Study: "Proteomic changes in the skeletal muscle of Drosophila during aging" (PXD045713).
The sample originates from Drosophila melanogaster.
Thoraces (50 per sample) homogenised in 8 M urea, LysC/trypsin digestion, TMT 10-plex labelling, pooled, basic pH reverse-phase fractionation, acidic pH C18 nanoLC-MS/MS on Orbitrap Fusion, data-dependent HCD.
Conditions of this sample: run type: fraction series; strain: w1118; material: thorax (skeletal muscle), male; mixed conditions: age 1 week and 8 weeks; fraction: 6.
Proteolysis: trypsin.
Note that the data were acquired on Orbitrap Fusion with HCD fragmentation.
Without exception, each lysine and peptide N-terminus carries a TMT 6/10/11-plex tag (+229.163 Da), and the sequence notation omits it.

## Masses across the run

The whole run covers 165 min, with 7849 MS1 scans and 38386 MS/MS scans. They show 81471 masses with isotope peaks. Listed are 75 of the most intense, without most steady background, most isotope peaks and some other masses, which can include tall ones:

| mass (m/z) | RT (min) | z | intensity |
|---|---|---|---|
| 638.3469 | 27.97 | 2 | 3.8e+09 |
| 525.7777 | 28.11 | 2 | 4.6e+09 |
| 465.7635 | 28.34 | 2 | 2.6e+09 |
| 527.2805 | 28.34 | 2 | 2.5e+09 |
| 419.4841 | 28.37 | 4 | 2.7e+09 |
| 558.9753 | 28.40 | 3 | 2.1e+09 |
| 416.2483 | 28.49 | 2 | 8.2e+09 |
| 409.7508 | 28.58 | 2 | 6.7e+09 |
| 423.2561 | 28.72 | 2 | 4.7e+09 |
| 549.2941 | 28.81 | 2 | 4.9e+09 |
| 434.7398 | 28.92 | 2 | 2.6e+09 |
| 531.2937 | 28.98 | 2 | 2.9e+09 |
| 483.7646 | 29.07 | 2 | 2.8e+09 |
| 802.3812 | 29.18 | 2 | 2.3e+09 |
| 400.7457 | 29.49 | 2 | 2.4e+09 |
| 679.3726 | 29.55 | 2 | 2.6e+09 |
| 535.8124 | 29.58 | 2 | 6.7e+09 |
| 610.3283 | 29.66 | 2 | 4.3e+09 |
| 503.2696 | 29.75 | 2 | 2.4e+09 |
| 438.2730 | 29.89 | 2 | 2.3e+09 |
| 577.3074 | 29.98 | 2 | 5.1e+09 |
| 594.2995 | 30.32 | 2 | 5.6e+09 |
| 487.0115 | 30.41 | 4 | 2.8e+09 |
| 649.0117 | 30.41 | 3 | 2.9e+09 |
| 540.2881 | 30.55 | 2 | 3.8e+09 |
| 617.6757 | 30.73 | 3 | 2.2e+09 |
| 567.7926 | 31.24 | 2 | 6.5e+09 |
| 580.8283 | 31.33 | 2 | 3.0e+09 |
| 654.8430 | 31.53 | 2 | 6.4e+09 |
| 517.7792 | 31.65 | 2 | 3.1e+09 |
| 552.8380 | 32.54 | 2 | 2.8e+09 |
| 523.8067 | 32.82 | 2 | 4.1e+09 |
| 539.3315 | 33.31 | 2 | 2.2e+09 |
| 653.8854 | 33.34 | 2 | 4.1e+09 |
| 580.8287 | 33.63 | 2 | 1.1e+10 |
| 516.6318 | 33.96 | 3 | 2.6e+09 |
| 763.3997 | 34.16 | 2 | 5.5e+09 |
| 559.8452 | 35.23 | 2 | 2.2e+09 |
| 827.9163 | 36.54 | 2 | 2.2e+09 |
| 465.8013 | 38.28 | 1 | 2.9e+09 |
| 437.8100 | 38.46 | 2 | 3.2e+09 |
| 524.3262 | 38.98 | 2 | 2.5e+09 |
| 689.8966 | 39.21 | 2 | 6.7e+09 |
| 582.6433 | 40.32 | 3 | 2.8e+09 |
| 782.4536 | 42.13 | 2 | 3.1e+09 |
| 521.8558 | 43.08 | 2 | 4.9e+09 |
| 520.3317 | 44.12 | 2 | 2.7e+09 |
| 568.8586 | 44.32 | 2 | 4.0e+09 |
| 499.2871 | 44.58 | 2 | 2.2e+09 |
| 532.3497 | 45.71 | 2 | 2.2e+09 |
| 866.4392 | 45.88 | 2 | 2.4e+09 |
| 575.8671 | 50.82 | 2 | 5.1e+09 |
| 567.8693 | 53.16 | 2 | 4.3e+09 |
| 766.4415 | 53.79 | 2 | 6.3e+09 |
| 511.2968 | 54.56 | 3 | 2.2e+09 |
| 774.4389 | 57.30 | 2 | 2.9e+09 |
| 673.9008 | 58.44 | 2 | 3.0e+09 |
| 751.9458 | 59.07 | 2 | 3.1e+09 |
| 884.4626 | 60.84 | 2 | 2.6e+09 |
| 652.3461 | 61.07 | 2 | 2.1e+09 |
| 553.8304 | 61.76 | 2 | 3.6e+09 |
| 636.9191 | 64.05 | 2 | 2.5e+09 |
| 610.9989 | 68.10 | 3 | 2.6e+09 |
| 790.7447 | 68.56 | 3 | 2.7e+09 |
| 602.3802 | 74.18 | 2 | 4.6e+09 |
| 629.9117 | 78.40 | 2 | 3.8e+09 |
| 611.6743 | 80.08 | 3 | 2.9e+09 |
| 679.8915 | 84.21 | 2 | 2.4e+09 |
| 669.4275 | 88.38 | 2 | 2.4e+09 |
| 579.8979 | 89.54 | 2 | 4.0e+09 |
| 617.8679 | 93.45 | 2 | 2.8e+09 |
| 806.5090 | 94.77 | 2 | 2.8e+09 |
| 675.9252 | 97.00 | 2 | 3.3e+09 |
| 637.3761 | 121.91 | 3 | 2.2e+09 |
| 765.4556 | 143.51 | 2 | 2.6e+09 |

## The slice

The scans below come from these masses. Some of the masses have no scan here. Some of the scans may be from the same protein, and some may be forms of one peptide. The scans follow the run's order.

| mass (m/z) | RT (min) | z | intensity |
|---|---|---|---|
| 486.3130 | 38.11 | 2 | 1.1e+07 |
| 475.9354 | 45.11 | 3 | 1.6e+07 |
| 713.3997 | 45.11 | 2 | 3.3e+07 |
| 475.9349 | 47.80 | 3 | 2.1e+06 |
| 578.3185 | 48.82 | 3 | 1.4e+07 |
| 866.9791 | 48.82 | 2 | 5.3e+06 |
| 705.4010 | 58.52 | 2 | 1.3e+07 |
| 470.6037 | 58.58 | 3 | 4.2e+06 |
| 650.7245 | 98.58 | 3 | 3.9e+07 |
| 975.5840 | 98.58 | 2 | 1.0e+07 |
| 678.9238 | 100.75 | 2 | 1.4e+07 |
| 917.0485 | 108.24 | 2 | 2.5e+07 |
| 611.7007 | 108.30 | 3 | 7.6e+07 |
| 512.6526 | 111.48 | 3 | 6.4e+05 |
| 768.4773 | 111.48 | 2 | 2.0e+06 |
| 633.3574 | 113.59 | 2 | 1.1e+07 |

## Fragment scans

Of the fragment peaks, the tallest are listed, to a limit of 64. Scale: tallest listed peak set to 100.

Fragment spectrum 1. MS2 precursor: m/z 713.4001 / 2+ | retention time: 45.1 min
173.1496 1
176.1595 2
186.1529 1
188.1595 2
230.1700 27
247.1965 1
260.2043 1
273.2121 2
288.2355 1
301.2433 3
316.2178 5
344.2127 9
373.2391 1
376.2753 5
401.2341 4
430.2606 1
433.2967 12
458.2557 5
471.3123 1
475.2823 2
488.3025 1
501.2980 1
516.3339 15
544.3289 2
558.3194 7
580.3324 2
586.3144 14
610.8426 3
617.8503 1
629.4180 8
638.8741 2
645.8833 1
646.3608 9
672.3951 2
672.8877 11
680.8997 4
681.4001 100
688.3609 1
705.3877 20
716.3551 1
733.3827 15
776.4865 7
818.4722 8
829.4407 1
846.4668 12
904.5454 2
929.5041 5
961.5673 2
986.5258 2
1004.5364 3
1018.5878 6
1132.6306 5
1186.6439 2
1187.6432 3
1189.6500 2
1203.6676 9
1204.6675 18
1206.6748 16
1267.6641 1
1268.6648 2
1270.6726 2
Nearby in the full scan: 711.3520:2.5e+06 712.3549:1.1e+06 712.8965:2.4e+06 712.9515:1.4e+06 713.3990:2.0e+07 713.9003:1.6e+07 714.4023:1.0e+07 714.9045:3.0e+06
ID: NGGQFLM[Oxidation]GK
Confidence in the match: secure
Source protein: GH23390p (Dmel\CG6028, Q95SI7)
Peak annotations: cleaved tag at 230.17; a_1 at 316.22; b_1 at 344.21; a_2 at 373.24; y_1 at 376.28; b_2 at 401.23; a_3 at 430.26; y_2 at 433.30; b_3 at 458.26; y_3-CH4SO at 516.33; a_4 at 558.32; y_3 at 580.33; b_4 at 586.31; y_4-CH4SO at 629.42; p-CH4SO 2+ at 681.40; a_5 at 705.39; b_5-NH3 at 716.36; b_5 at 733.38; y_5-CH4SO at 776.49; a_6 at 818.47; b_6-NH3 at 829.44; b_6 at 846.47; y_6-CH4SO at 904.55; b_7-CH4SO at 929.50; y_7-CH4SO at 961.57; b_8-CH4SO at 986.53; y_8-CH4SO at 1018.59

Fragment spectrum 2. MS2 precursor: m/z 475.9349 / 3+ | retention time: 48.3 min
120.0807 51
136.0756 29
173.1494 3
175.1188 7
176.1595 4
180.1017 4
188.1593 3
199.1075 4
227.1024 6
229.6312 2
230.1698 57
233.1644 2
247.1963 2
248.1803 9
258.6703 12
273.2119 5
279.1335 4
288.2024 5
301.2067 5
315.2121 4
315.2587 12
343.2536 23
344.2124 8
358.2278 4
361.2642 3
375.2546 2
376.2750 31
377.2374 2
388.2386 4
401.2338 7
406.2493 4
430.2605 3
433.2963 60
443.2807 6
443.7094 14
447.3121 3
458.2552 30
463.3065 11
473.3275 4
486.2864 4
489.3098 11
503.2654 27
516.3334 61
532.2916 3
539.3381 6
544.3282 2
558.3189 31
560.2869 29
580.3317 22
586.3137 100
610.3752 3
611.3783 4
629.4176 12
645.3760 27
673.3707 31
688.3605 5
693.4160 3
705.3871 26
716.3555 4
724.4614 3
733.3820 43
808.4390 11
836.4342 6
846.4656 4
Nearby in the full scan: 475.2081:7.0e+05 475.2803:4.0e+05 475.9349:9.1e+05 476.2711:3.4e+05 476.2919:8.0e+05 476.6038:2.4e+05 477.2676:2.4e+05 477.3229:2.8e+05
The same neutral mass as scan 1, at another charge, but 3 min later. The peaks in common include scan 1's b_2, b_3, b_4, b_5, b_6, y_1, y_2 and y_3.
ID: NGGQFLM[Oxidation]GK
Confidence in the match: secure
Source protein: GH23390p (Dmel\CG6028, Q95SI7)
Peak annotations: imm. F at 120.08; cleaved tag at 230.17; b_1 at 344.21; y_1 at 376.28; b_2 at 401.23; a_3 at 430.26; y_2 at 433.30; b_3 at 458.26; y_3-CH4SO at 516.33; a_4 at 558.32; y_3 at 580.33; b_4 at 586.31; y_4-CH4SO at 629.42; y_4 at 693.42; a_5 at 705.39; b_5-NH3 at 716.36; b_5 at 733.38; b_6 at 846.47

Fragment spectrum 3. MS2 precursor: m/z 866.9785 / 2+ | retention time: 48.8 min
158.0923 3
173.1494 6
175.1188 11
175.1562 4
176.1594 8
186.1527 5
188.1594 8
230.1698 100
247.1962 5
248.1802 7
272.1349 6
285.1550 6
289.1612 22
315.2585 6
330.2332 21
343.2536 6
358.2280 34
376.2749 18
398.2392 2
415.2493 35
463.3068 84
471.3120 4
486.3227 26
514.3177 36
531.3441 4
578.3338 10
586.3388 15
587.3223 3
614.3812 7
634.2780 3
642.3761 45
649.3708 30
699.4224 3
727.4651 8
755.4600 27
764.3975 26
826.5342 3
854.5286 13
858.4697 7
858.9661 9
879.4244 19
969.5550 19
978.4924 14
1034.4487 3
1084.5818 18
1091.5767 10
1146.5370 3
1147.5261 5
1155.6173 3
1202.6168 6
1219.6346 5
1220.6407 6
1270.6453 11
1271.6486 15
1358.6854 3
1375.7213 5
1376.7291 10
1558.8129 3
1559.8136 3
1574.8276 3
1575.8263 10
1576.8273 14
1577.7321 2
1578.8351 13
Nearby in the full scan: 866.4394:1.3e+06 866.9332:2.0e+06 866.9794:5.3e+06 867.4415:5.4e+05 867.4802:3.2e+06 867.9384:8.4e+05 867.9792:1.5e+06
ID: QGVQLVDDADSK
Confidence in the match: secure
Source protein: Glycerol-3-phosphate acyltransferase 4, isoform D (Gpat4, A0A0B4LGJ9)
Peak annotations: cleaved tag at 230.17; internal GVQ at 285.16; a_1 at 330.23; b_1 at 358.23; y_1 at 376.27; internal GVQL at 398.24; b_2 at 415.25; y_2 at 463.31; a_3 at 486.32; b_3 at 514.32; y_3 at 578.33; a_4 at 614.38; b_4 at 642.38; y_4 at 649.37; a_5 at 727.47; b_5 at 755.46; y_5 at 764.40; a_6 at 826.53; b_6 at 854.53; p-NH3 2+ at 858.47; p-NH3 2+ 13C at 858.97; y_6 at 879.42; b_7 at 969.56; y_7 at 978.49; b_8 at 1084.58; y_8 at 1091.58; b_9 at 1155.62; y_9-NH3 at 1202.62; y_9 at 1219.63; y_9 13C at 1220.64; b_10 at 1270.65; b_10 13C at 1271.65; y_11-NH3 at 1358.69; y_11 at 1375.72
Likely interfering peptide: LQDIGVENTEDNR [z=2] - y_1 at 175.12; y_2 at 289.16; b_2 at 471.31; b_3 at 586.34; y_5 at 634.28; b_4 at 699.42; y_10 at 1146.54

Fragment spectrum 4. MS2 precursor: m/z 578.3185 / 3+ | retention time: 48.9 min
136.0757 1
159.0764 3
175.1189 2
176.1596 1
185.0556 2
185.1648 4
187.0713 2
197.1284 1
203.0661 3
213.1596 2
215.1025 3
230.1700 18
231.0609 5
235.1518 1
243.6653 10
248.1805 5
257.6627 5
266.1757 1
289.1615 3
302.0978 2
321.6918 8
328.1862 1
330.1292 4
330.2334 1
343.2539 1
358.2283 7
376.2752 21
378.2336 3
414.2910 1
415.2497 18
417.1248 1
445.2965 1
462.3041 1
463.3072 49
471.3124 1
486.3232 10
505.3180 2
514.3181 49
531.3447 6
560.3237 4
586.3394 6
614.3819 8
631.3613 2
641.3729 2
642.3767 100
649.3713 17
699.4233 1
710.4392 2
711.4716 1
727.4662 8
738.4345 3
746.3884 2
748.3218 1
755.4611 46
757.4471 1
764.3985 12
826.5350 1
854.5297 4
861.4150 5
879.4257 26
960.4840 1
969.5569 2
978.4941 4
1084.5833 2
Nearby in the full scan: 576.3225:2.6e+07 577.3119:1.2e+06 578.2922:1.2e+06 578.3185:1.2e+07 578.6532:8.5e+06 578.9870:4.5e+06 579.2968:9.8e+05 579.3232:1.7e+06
Same neutral mass as scan 3, in a different charge state and at about the same time. Shared peaks include scan 3's b_7, b_8, y_1, y_2, y_4, y_5, y_6 and y_7.
ID: QGVQLVDDADSK
Confidence in the match: secure
Source protein: Glycerol-3-phosphate acyltransferase 4, isoform D (Gpat4, A0A0B4LGJ9)
Peak annotations: internal DA-CO at 159.08; internal DS-H2O at 185.06; internal LV-CO at 185.16; internal DA at 187.07; internal DS at 203.07; internal LV at 213.16; internal VD at 215.10; cleaved tag at 230.17; internal DD at 231.06; internal DDA at 302.10; internal LVD at 328.19; internal VDD at 330.13; a_1 at 330.23; b_1 at 358.23; y_1 at 376.28; b_2 at 415.25; internal DDAD at 417.12; y_2-H2O at 445.30; y_2 at 463.31; a_3 at 486.32; b_3 at 514.32; y_3-H2O at 560.32; a_4 at 614.38; y_4-H2O at 631.36; b_4 at 642.38; y_4 at 649.37; a_5 at 727.47; b_5-NH3 at 738.43; y_5-H2O at 746.39; b_5 at 755.46; y_5 at 764.40; a_6 at 826.54; b_6 at 854.53; y_6-H2O at 861.42; y_6 at 879.43; y_7-H2O at 960.48; b_7 at 969.56; y_7 at 978.49; b_8 at 1084.58

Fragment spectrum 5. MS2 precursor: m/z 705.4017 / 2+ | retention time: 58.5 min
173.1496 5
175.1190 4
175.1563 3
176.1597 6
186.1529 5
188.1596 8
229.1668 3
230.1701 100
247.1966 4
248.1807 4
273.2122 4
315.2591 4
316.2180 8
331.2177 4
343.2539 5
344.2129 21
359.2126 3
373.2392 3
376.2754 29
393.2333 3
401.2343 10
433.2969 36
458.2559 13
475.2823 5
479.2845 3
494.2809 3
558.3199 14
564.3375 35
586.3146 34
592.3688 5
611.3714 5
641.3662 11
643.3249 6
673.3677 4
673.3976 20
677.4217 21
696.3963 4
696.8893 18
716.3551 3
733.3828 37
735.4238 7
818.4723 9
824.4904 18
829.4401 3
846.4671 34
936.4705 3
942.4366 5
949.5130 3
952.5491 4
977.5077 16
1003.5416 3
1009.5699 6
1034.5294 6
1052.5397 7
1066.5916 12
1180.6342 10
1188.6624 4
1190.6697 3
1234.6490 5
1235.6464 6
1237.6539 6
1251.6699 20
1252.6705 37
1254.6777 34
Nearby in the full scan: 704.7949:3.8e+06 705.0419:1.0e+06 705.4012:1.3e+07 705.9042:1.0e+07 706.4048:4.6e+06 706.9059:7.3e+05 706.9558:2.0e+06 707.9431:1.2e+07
Compared with scan 2, this peptide measures about 15.99 Da lighter. Shared peaks include scan 2's b_1, b_2, b_3, b_4, b_5, b_6, y_1 and y_2. Moved by the same mass: that scan's y_3 to 564.34, y_4 to 677.42.
ID: NGGQFLMGK
Confidence in the match: secure
Source protein: GH23390p (Dmel\CG6028, Q95SI7)
Peak annotations: cleaved tag at 230.17; a_1 at 316.22; b_1 at 344.21; a_2 at 373.24; y_1 at 376.28; b_2 at 401.23; y_2 at 433.30; b_3 at 458.26; a_4 at 558.32; y_3 at 564.34; b_4 at 586.31; y_4 at 677.42; p-H2O 2+ at 696.40; p-NH3 2+ at 696.89; b_5-NH3 at 716.36; b_5 at 733.38; a_6 at 818.47; y_5 at 824.49; b_6-NH3 at 829.44; b_6 at 846.47; a_7 at 949.51; y_6 at 952.55; b_7 at 977.51; y_7 at 1009.57; b_8 at 1034.53; y_8 at 1066.59

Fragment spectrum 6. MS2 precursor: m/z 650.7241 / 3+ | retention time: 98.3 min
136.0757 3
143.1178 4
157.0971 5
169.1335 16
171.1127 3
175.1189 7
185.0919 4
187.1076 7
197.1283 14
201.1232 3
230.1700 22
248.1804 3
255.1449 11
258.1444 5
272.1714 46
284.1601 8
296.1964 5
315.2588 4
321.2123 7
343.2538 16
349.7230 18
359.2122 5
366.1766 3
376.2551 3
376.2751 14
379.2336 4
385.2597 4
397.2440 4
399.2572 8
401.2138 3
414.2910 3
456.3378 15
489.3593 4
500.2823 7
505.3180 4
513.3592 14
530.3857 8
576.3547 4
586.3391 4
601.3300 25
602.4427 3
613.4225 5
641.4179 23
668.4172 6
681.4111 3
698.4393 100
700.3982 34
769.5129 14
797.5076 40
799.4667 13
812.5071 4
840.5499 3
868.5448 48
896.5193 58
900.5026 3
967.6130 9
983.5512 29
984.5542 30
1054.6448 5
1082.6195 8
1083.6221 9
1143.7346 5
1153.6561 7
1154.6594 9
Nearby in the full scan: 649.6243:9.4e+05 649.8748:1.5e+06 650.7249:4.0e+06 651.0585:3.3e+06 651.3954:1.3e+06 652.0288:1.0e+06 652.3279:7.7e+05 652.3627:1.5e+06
ID: LLGQGVAVSPVVTVEPR
Confidence in the match: secure
Source protein: Ankyrin (Ank, Q24241)
Peak annotations: internal LG-CO at 143.12; internal GV at 157.10; internal PV-CO at 169.13; internal LG at 171.11; y_1 at 175.12; internal SP at 185.09; internal VS at 187.11; internal PV at 197.13; internal VT at 201.12; cleaved tag at 230.17; y_2-NH3 at 255.14; internal AVS at 258.14; y_2 at 272.17; internal VSP at 284.16; internal PVV at 296.20; a_1 at 315.26; b_1 at 343.25; internal PVVT at 397.24; internal VVTV at 399.26; y_3 at 401.21; b_2 at 456.34; y_4 at 500.28; b_3 at 513.36; y_5 at 601.33; a_4 at 613.42; b_4 at 641.42; b_5-NH3 at 681.41; b_5 at 698.44; y_6 at 700.40; a_6 at 769.51; b_6 at 797.51; y_7 at 799.47; a_7 at 840.55; b_7 at 868.54; y_8 at 896.52; b_8 at 967.61; y_9 at 983.55; y_9 13C at 984.55; b_9 at 1054.64; y_10 at 1082.62; y_10 13C at 1083.62; y_11 at 1153.66; y_11 13C at 1154.66

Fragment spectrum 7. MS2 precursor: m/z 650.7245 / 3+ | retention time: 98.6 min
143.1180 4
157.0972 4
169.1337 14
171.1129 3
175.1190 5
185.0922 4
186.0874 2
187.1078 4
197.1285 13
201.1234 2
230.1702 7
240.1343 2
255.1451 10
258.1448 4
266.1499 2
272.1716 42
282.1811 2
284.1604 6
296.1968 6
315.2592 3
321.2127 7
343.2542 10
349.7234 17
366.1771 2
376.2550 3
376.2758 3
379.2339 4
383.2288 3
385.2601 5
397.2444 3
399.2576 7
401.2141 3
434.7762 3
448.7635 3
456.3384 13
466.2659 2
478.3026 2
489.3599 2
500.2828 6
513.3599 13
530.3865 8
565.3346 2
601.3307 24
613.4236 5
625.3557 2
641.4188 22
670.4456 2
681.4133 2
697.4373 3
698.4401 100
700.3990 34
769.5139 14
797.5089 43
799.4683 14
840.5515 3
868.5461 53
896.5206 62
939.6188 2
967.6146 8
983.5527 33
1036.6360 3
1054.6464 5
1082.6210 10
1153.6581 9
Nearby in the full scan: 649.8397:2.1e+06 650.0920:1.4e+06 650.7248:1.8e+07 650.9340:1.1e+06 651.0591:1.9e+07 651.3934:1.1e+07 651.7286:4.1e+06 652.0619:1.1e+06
The same precursor as scan 6 and at about the same time. The peaks in common include scan 6's y_4, y_5, y_6, y_7, y_8, y_9, y_10 and y_11.
ID: LLGQGVAVSPVVTVEPR
Confidence in the match: secure
Source protein: Ankyrin (Ank, Q24241)
Peak annotations: internal LG-CO at 143.12; internal GV at 157.10; internal PV-CO at 169.13; internal LG at 171.11; y_1 at 175.12; internal SP at 185.09; internal GQ at 186.09; internal VS at 187.11; internal PV at 197.13; internal VT at 201.12; cleaved tag at 230.17; internal AVS-H2O at 240.13; y_2-NH3 at 255.15; internal AVS at 258.14; internal VSP-H2O at 266.15; y_2 at 272.17; internal VSP at 284.16; internal PVV at 296.20; a_1 at 315.26; b_1 at 343.25; internal VSPV at 383.23; internal PVVT at 397.24; internal VVTV at 399.26; y_3 at 401.21; y_8 2+ at 448.76; b_2 at 456.34; y_4 at 500.28; b_3 at 513.36; y_5 at 601.33; a_4 at 613.42; internal PVVTVE at 625.36; b_4 at 641.42; a_5 at 670.45; b_5-NH3 at 681.41; b_5 at 698.44; y_6 at 700.40; a_6 at 769.51; b_6 at 797.51; y_7 at 799.47; a_7 at 840.55; b_7 at 868.55; y_8 at 896.52; a_8 at 939.62; b_8 at 967.61; y_9 at 983.55; b_9-H2O at 1036.64; b_9 at 1054.65; y_10 at 1082.62; y_11 at 1153.66

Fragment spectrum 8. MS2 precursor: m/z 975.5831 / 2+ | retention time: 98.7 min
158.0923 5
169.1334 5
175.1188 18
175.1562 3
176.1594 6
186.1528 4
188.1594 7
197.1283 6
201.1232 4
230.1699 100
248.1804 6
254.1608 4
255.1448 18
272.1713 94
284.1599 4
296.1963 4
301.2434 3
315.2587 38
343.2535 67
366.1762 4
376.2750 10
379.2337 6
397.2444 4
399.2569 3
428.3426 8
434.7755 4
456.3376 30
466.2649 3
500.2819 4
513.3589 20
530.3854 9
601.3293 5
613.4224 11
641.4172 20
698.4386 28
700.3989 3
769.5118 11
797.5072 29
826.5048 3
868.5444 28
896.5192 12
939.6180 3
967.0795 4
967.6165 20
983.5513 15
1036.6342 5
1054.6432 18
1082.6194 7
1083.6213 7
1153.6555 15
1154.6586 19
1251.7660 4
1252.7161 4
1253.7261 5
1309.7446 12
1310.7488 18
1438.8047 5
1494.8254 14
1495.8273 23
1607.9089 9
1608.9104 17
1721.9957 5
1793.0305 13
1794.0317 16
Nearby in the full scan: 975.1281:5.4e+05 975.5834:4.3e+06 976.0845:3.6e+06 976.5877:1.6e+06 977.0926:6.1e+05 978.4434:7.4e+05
The same neutral mass as scan 7, in a different charge state and at about the same time. Shared peaks include scan 7's y_2, y_4, y_5, y_6, y_8, y_9, y_10 and y_11.
ID: LLGQGVAVSPVVTVEPR
Confidence in the match: secure
Source protein: Ankyrin (Ank, Q24241)
Peak annotations: y_1-NH3 at 158.09; internal PV-CO at 169.13; y_1 at 175.12; internal PV at 197.13; internal VT at 201.12; cleaved tag at 230.17; y_2-H2O at 254.16; y_2-NH3 at 255.14; y_2 at 272.17; internal VSP at 284.16; internal PVV at 296.20; a_1 at 315.26; b_1 at 343.25; internal PVVT at 397.24; internal VVTV at 399.26; a_2 at 428.34; b_2 at 456.34; y_4 at 500.28; b_3 at 513.36; y_5 at 601.33; a_4 at 613.42; b_4 at 641.42; b_5 at 698.44; y_6 at 700.40; a_6 at 769.51; b_6 at 797.51; b_7 at 868.54; y_8 at 896.52; a_8 at 939.62; b_8 at 967.62; y_9 at 983.55; b_9-H2O at 1036.63; b_9 at 1054.64; y_10 at 1082.62; y_10 13C at 1083.62; y_11 at 1153.66; y_11 13C at 1154.66; y_12 at 1252.72; y_12 13C at 1253.73; y_13 at 1309.74; y_13 13C at 1310.75; y_15 at 1494.83; y_15 13C at 1495.83; y_16 at 1607.91; y_16 13C at 1608.91

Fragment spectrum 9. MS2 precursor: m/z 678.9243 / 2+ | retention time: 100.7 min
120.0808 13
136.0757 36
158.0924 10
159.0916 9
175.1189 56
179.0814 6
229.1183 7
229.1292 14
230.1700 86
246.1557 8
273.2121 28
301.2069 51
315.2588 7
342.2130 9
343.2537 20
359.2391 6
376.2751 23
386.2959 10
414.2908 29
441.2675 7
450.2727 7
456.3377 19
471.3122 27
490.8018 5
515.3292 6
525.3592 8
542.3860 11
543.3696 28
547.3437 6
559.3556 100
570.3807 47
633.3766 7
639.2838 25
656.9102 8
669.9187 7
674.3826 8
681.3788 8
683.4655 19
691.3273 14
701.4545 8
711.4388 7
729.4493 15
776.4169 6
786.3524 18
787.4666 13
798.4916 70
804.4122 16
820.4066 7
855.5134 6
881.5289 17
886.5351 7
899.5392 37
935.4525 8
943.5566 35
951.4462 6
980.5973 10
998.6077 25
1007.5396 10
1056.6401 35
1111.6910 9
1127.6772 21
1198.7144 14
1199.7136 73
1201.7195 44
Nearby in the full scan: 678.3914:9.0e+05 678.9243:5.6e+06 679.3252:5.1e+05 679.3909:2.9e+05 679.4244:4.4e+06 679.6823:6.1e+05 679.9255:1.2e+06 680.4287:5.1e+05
ID: ALGVLDTVIAR
Confidence in the match: secure
Source protein: Neither inactivation nor afterpotential protein C (ninaC, P10676)
Peak annotations: y_1-NH3 at 158.09; y_1 at 175.12; internal LD at 229.12; y_2-NH3 at 229.13; cleaved tag at 230.17; y_2 at 246.16; a_1 at 273.21; b_1 at 301.21; y_3-NH3 at 342.21; y_3 at 359.24; a_2 at 386.30; b_2 at 414.29; b_3 at 471.31; a_4 at 542.39; y_5 at 559.36; b_4 at 570.38; p-H2O 2+ at 669.92; y_6 at 674.38; b_5 at 683.47; y_7 at 787.47; b_6 at 798.49; b_7-H2O at 881.53; y_8 at 886.54; b_7 at 899.54; y_9 at 943.56; b_8-H2O at 980.60; b_8 at 998.61; y_10 at 1056.64; b_9 at 1111.69

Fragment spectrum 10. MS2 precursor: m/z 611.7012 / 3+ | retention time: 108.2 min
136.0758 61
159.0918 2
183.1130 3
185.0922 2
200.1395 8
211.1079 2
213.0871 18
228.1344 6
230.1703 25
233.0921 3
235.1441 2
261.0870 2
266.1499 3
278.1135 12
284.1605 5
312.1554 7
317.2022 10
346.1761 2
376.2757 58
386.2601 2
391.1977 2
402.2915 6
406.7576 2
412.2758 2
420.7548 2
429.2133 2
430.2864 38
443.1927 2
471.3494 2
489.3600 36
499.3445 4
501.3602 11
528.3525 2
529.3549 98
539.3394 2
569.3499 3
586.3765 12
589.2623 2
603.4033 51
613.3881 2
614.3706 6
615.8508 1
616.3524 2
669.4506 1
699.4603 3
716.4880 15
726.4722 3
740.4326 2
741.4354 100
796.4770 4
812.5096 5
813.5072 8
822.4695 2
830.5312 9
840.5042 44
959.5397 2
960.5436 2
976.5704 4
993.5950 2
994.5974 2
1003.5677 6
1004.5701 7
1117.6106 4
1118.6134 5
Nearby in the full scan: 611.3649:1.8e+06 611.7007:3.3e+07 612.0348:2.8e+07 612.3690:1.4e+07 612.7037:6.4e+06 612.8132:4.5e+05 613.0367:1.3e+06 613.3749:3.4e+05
ID: SLVPDVYNLNLK
Confidence in the match: secure
Source protein: GH23390p (Dmel\CG6028, Q95SI7)
Peak annotations: imm. Y at 136.08; internal PD-CO at 185.09; internal NL-CO at 200.14; internal PD at 213.09; internal NL at 228.13; cleaved tag at 230.17; internal YN at 278.11; internal VPD at 312.16; b_1 at 317.20; y_1 at 376.28; internal YNL at 391.20; a_2 at 402.29; b_2-H2O at 412.28; b_2 at 430.29; y_2-H2O at 471.35; y_2 at 489.36; a_3 at 501.36; b_3 at 529.35; y_3-NH3 at 586.38; internal PDVYN at 589.26; y_3 at 603.40; y_4-NH3 at 699.46; y_4 at 716.49; b_5 at 741.44; a_6 at 812.51; y_5-NH3 at 813.51; y_5 at 830.53; b_6 at 840.50; y_6-NH3 at 976.57; y_6 at 993.60; y_6 13C at 994.60; b_7 at 1003.57; b_7 13C at 1004.57; b_8 at 1117.61; b_8 13C at 1118.61

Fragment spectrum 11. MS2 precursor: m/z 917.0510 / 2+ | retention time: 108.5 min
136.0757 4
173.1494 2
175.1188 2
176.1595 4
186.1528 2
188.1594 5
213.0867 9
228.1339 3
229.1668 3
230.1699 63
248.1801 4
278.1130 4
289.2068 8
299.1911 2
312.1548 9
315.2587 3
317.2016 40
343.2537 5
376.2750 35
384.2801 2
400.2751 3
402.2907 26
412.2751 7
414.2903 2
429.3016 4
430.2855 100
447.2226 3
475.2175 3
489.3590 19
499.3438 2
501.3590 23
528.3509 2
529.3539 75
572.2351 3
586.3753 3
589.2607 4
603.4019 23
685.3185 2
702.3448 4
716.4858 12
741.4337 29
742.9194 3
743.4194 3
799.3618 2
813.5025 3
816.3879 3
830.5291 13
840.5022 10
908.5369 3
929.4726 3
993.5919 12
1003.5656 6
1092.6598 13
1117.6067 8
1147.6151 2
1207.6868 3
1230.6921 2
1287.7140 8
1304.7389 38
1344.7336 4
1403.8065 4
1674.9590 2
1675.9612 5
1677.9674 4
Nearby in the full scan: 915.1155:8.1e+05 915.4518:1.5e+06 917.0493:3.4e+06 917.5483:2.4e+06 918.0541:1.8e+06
The same neutral mass as scan 10, at another charge and at about the same time. Recurring here: scan 10's b_7, b_8, y_1, y_2, y_3, y_4, y_5 and y_6.
ID: SLVPDVYNLNLK
Confidence in the match: secure
Source protein: GH23390p (Dmel\CG6028, Q95SI7)
Peak annotations: imm. Y at 136.08; internal PD at 213.09; internal NL at 228.13; cleaved tag at 230.17; internal YN at 278.11; a_1 at 289.21; internal VPD at 312.15; b_1 at 317.20; y_1 at 376.28; a_2 at 402.29; b_2-H2O at 412.28; b_2 at 430.29; internal PDVY at 475.22; y_2 at 489.36; a_3 at 501.36; b_3 at 529.35; y_3-NH3 at 586.38; internal PDVYN at 589.26; y_3 at 603.40; internal PDVYNL at 702.34; y_4 at 716.49; b_5 at 741.43; y_5-NH3 at 813.50; y_5 at 830.53; b_6 at 840.50; p-NH3 2+ at 908.54; y_6 at 993.59; b_7 at 1003.57; y_7 at 1092.66; b_8 at 1117.61; y_8 at 1207.69; b_9 at 1230.69; y_9-NH3 at 1287.71; y_9 at 1304.74; b_10 at 1344.73; y_10 at 1403.81

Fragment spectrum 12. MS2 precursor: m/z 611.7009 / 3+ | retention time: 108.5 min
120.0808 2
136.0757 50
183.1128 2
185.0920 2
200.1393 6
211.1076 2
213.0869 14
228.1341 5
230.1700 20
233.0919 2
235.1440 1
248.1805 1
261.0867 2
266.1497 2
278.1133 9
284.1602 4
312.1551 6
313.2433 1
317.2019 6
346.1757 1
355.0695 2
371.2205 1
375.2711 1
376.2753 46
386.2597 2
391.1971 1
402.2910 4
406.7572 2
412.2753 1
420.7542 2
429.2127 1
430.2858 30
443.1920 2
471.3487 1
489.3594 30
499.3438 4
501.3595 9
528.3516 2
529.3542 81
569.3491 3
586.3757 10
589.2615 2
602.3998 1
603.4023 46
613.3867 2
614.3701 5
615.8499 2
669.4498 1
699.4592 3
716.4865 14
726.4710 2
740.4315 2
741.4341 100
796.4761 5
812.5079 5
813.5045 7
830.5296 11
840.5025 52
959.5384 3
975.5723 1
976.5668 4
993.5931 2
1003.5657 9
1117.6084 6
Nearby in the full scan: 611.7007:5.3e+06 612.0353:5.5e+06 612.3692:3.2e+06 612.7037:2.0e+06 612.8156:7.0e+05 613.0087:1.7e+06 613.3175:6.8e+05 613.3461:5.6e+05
Same precursor as scan 10 and at about the same time. Recurring here: scan 10's b_7, b_8, y_1, y_2, y_3, y_4, y_5 and y_6.
ID: SLVPDVYNLNLK
Confidence in the match: secure
Source protein: GH23390p (Dmel\CG6028, Q95SI7)
Peak annotations: imm. Y at 136.08; internal PD-CO at 185.09; internal NL-CO at 200.14; internal PD at 213.09; internal NL at 228.13; cleaved tag at 230.17; internal YN at 278.11; internal VPD at 312.16; b_1 at 317.20; y_1 at 376.28; internal YNL at 391.20; a_2 at 402.29; b_2-H2O at 412.28; b_2 at 430.29; y_2-H2O at 471.35; y_2 at 489.36; a_3 at 501.36; b_3 at 529.35; y_3-NH3 at 586.38; internal PDVYN at 589.26; y_3 at 603.40; y_4-NH3 at 699.46; y_4 at 716.49; b_5 at 741.43; a_6 at 812.51; y_5-NH3 at 813.50; y_5 at 830.53; b_6 at 840.50; a_7 at 975.57; y_6-NH3 at 976.57; y_6 at 993.59; b_7 at 1003.57; b_8 at 1117.61

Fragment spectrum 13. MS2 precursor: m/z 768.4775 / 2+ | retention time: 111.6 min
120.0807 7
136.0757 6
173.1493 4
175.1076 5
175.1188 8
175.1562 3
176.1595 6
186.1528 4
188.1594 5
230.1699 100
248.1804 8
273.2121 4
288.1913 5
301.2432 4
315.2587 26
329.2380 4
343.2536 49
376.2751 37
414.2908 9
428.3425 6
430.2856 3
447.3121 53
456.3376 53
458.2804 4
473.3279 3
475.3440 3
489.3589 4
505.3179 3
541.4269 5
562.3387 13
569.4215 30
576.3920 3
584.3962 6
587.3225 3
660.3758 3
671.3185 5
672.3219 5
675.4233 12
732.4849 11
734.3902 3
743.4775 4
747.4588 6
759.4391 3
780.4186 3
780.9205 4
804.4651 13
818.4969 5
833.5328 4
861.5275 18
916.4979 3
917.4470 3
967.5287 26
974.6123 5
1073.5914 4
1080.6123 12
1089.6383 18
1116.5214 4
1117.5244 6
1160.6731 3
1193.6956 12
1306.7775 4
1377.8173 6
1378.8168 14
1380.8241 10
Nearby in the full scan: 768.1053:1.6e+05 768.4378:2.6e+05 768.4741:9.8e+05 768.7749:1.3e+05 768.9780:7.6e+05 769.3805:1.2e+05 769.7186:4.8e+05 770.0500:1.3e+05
ID: LLIYELDAK
Confidence in the match: secure
Source protein: BcDNA.LD23634 (BcDNA.LD23634, Q9V3Y5)
Peak annotations: imm. Y at 136.08; cleaved tag at 230.17; a_1 at 315.26; b_1 at 343.25; y_1 at 376.28; a_2 at 428.34; y_2-NH3 at 430.29; y_2 at 447.31; b_2 at 456.34; a_3 at 541.43; y_3 at 562.34; b_3 at 569.42; y_4 at 675.42; b_4 at 732.48; y_5 at 804.47; a_5 at 833.53; b_5 at 861.53; y_6 at 967.53; b_6 at 974.61; y_7 at 1080.61; b_7 at 1089.64; b_8 at 1160.67; y_8 at 1193.70

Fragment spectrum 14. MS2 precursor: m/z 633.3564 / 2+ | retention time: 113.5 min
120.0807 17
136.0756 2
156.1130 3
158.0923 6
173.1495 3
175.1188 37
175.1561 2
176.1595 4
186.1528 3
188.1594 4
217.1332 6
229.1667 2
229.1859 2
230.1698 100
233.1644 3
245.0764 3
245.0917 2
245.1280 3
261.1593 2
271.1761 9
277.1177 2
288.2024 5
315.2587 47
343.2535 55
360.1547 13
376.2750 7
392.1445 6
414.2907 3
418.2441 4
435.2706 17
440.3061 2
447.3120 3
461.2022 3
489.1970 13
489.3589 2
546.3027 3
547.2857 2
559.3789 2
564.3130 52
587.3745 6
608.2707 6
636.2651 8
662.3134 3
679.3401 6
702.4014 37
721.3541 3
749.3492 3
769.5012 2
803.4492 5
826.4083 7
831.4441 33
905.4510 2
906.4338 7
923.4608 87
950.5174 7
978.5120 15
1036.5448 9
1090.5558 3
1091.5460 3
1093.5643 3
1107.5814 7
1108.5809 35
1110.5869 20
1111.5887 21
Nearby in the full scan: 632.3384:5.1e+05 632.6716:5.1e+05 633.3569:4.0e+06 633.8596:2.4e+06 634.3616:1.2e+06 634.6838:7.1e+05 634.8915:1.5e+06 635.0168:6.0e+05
ID: LPFDEFLR
Confidence in the match: secure
Source protein: Neither inactivation nor afterpotential protein C (ninaC, P10676)
Peak annotations: imm. F at 120.08; y_1-NH3 at 158.09; y_1 at 175.12; internal PF-CO at 217.13; cleaved tag at 230.17; internal FL-CO at 233.16; internal DE at 245.08; internal PF at 245.13; internal FL at 261.16; y_2-NH3 at 271.18; internal EF at 277.12; y_2 at 288.20; a_1 at 315.26; b_1 at 343.25; internal PFD at 360.15; internal FDE at 392.14; y_3-NH3 at 418.24; y_3 at 435.27; b_2 at 440.31; internal PFDE at 489.20; y_4-H2O at 546.30; y_4-NH3 at 547.29; a_3 at 559.38; y_4 at 564.31; b_3 at 587.37; internal PFDEF at 636.27; y_5-NH3 at 662.31; y_5 at 679.34; b_4 at 702.40; internal PFDEFL at 749.35; a_5 at 803.45; y_6 at 826.41; b_5 at 831.44; y_7-H2O at 905.45; y_7-NH3 at 906.43; y_7 at 923.46; a_6 at 950.52; b_6 at 978.51

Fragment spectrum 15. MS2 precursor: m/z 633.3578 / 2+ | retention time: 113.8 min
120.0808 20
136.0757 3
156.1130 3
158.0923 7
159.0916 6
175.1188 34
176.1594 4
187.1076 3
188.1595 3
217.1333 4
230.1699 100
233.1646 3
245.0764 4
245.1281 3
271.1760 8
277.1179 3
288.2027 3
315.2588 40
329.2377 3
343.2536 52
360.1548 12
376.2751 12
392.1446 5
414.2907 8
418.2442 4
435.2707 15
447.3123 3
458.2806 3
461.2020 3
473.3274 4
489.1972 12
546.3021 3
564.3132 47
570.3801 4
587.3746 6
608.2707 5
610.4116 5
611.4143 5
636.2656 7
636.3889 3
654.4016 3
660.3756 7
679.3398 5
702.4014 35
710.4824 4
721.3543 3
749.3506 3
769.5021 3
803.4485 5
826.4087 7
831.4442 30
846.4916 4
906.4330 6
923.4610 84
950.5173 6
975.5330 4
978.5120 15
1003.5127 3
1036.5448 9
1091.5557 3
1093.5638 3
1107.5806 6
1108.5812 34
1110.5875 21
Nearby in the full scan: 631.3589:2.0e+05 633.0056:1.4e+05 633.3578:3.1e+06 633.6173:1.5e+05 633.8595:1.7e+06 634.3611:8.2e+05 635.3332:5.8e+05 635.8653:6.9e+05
Same precursor as scan 14 and at about the same time. Recurring here: that scan's b_6, y_1, y_2, y_3, y_4, y_5, y_6 and y_7.
ID: LPFDEFLR
Confidence in the match: secure
Source protein: Neither inactivation nor afterpotential protein C (ninaC, P10676)
Peak annotations: imm. F at 120.08; y_1-NH3 at 158.09; y_1 at 175.12; internal PF-CO at 217.13; cleaved tag at 230.17; internal DE at 245.08; internal PF at 245.13; y_2-NH3 at 271.18; internal EF at 277.12; y_2 at 288.20; a_1 at 315.26; b_1 at 343.25; internal PFD at 360.15; internal FDE at 392.14; y_3-NH3 at 418.24; y_3 at 435.27; internal PFDE at 489.20; y_4-H2O at 546.30; y_4 at 564.31; b_3 at 587.37; internal PFDEF at 636.27; y_5 at 679.34; b_4 at 702.40; internal PFDEFL at 749.35; a_5 at 803.45; y_6 at 826.41; b_5 at 831.44; y_7-NH3 at 906.43; y_7 at 923.46; a_6 at 950.52; b_6 at 978.51

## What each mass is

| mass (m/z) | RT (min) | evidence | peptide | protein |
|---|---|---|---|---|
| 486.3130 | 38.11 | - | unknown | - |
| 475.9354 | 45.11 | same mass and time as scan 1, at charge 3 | NGGQFLM[Oxidation]GK | GH23390p (Q95SI7) |
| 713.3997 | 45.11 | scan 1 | NGGQFLM[Oxidation]GK | GH23390p (Q95SI7) |
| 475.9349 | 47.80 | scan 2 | NGGQFLM[Oxidation]GK | GH23390p (Q95SI7) |
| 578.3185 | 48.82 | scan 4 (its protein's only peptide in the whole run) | QGVQLVDDADSK | Gpat4 (rests on one peptide) |
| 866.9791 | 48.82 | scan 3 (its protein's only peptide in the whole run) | QGVQLVDDADSK | Gpat4 (rests on one peptide) |
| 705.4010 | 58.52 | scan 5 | NGGQFLMGK | GH23390p (Q95SI7) |
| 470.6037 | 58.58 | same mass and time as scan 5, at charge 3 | NGGQFLMGK | GH23390p (Q95SI7) |
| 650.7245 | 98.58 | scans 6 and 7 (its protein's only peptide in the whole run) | LLGQGVAVSPVVTVEPR | Ank (rests on one peptide) |
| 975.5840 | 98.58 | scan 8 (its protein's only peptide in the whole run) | LLGQGVAVSPVVTVEPR | Ank (rests on one peptide) |
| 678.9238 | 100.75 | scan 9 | ALGVLDTVIAR | ninaC |
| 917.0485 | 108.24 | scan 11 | SLVPDVYNLNLK | GH23390p (Q95SI7) |
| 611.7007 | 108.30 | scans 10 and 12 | SLVPDVYNLNLK | GH23390p (Q95SI7) |
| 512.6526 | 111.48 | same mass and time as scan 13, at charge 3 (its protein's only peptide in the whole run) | LLIYELDAK | BcDNA.LD23634 (Q9V3Y5) (rests on one peptide) |
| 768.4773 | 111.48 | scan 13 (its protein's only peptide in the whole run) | LLIYELDAK | BcDNA.LD23634 (Q9V3Y5) (rests on one peptide) |
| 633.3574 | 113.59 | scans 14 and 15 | LPFDEFLR | ninaC |

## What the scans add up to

- Scans 1, 2, 5, 10, 11 and 12: 2 peptides of GH23390p (Dmel\CG6028, Q95SI7). These scans cover residues 178-186 and 202-213 of its 293 residues.
- Scans 9, 14 and 15: 2 peptides of Neither inactivation nor afterpotential protein C (ninaC, P10676). These scans cover residues 955-965 and 973-980 of its 1501 residues.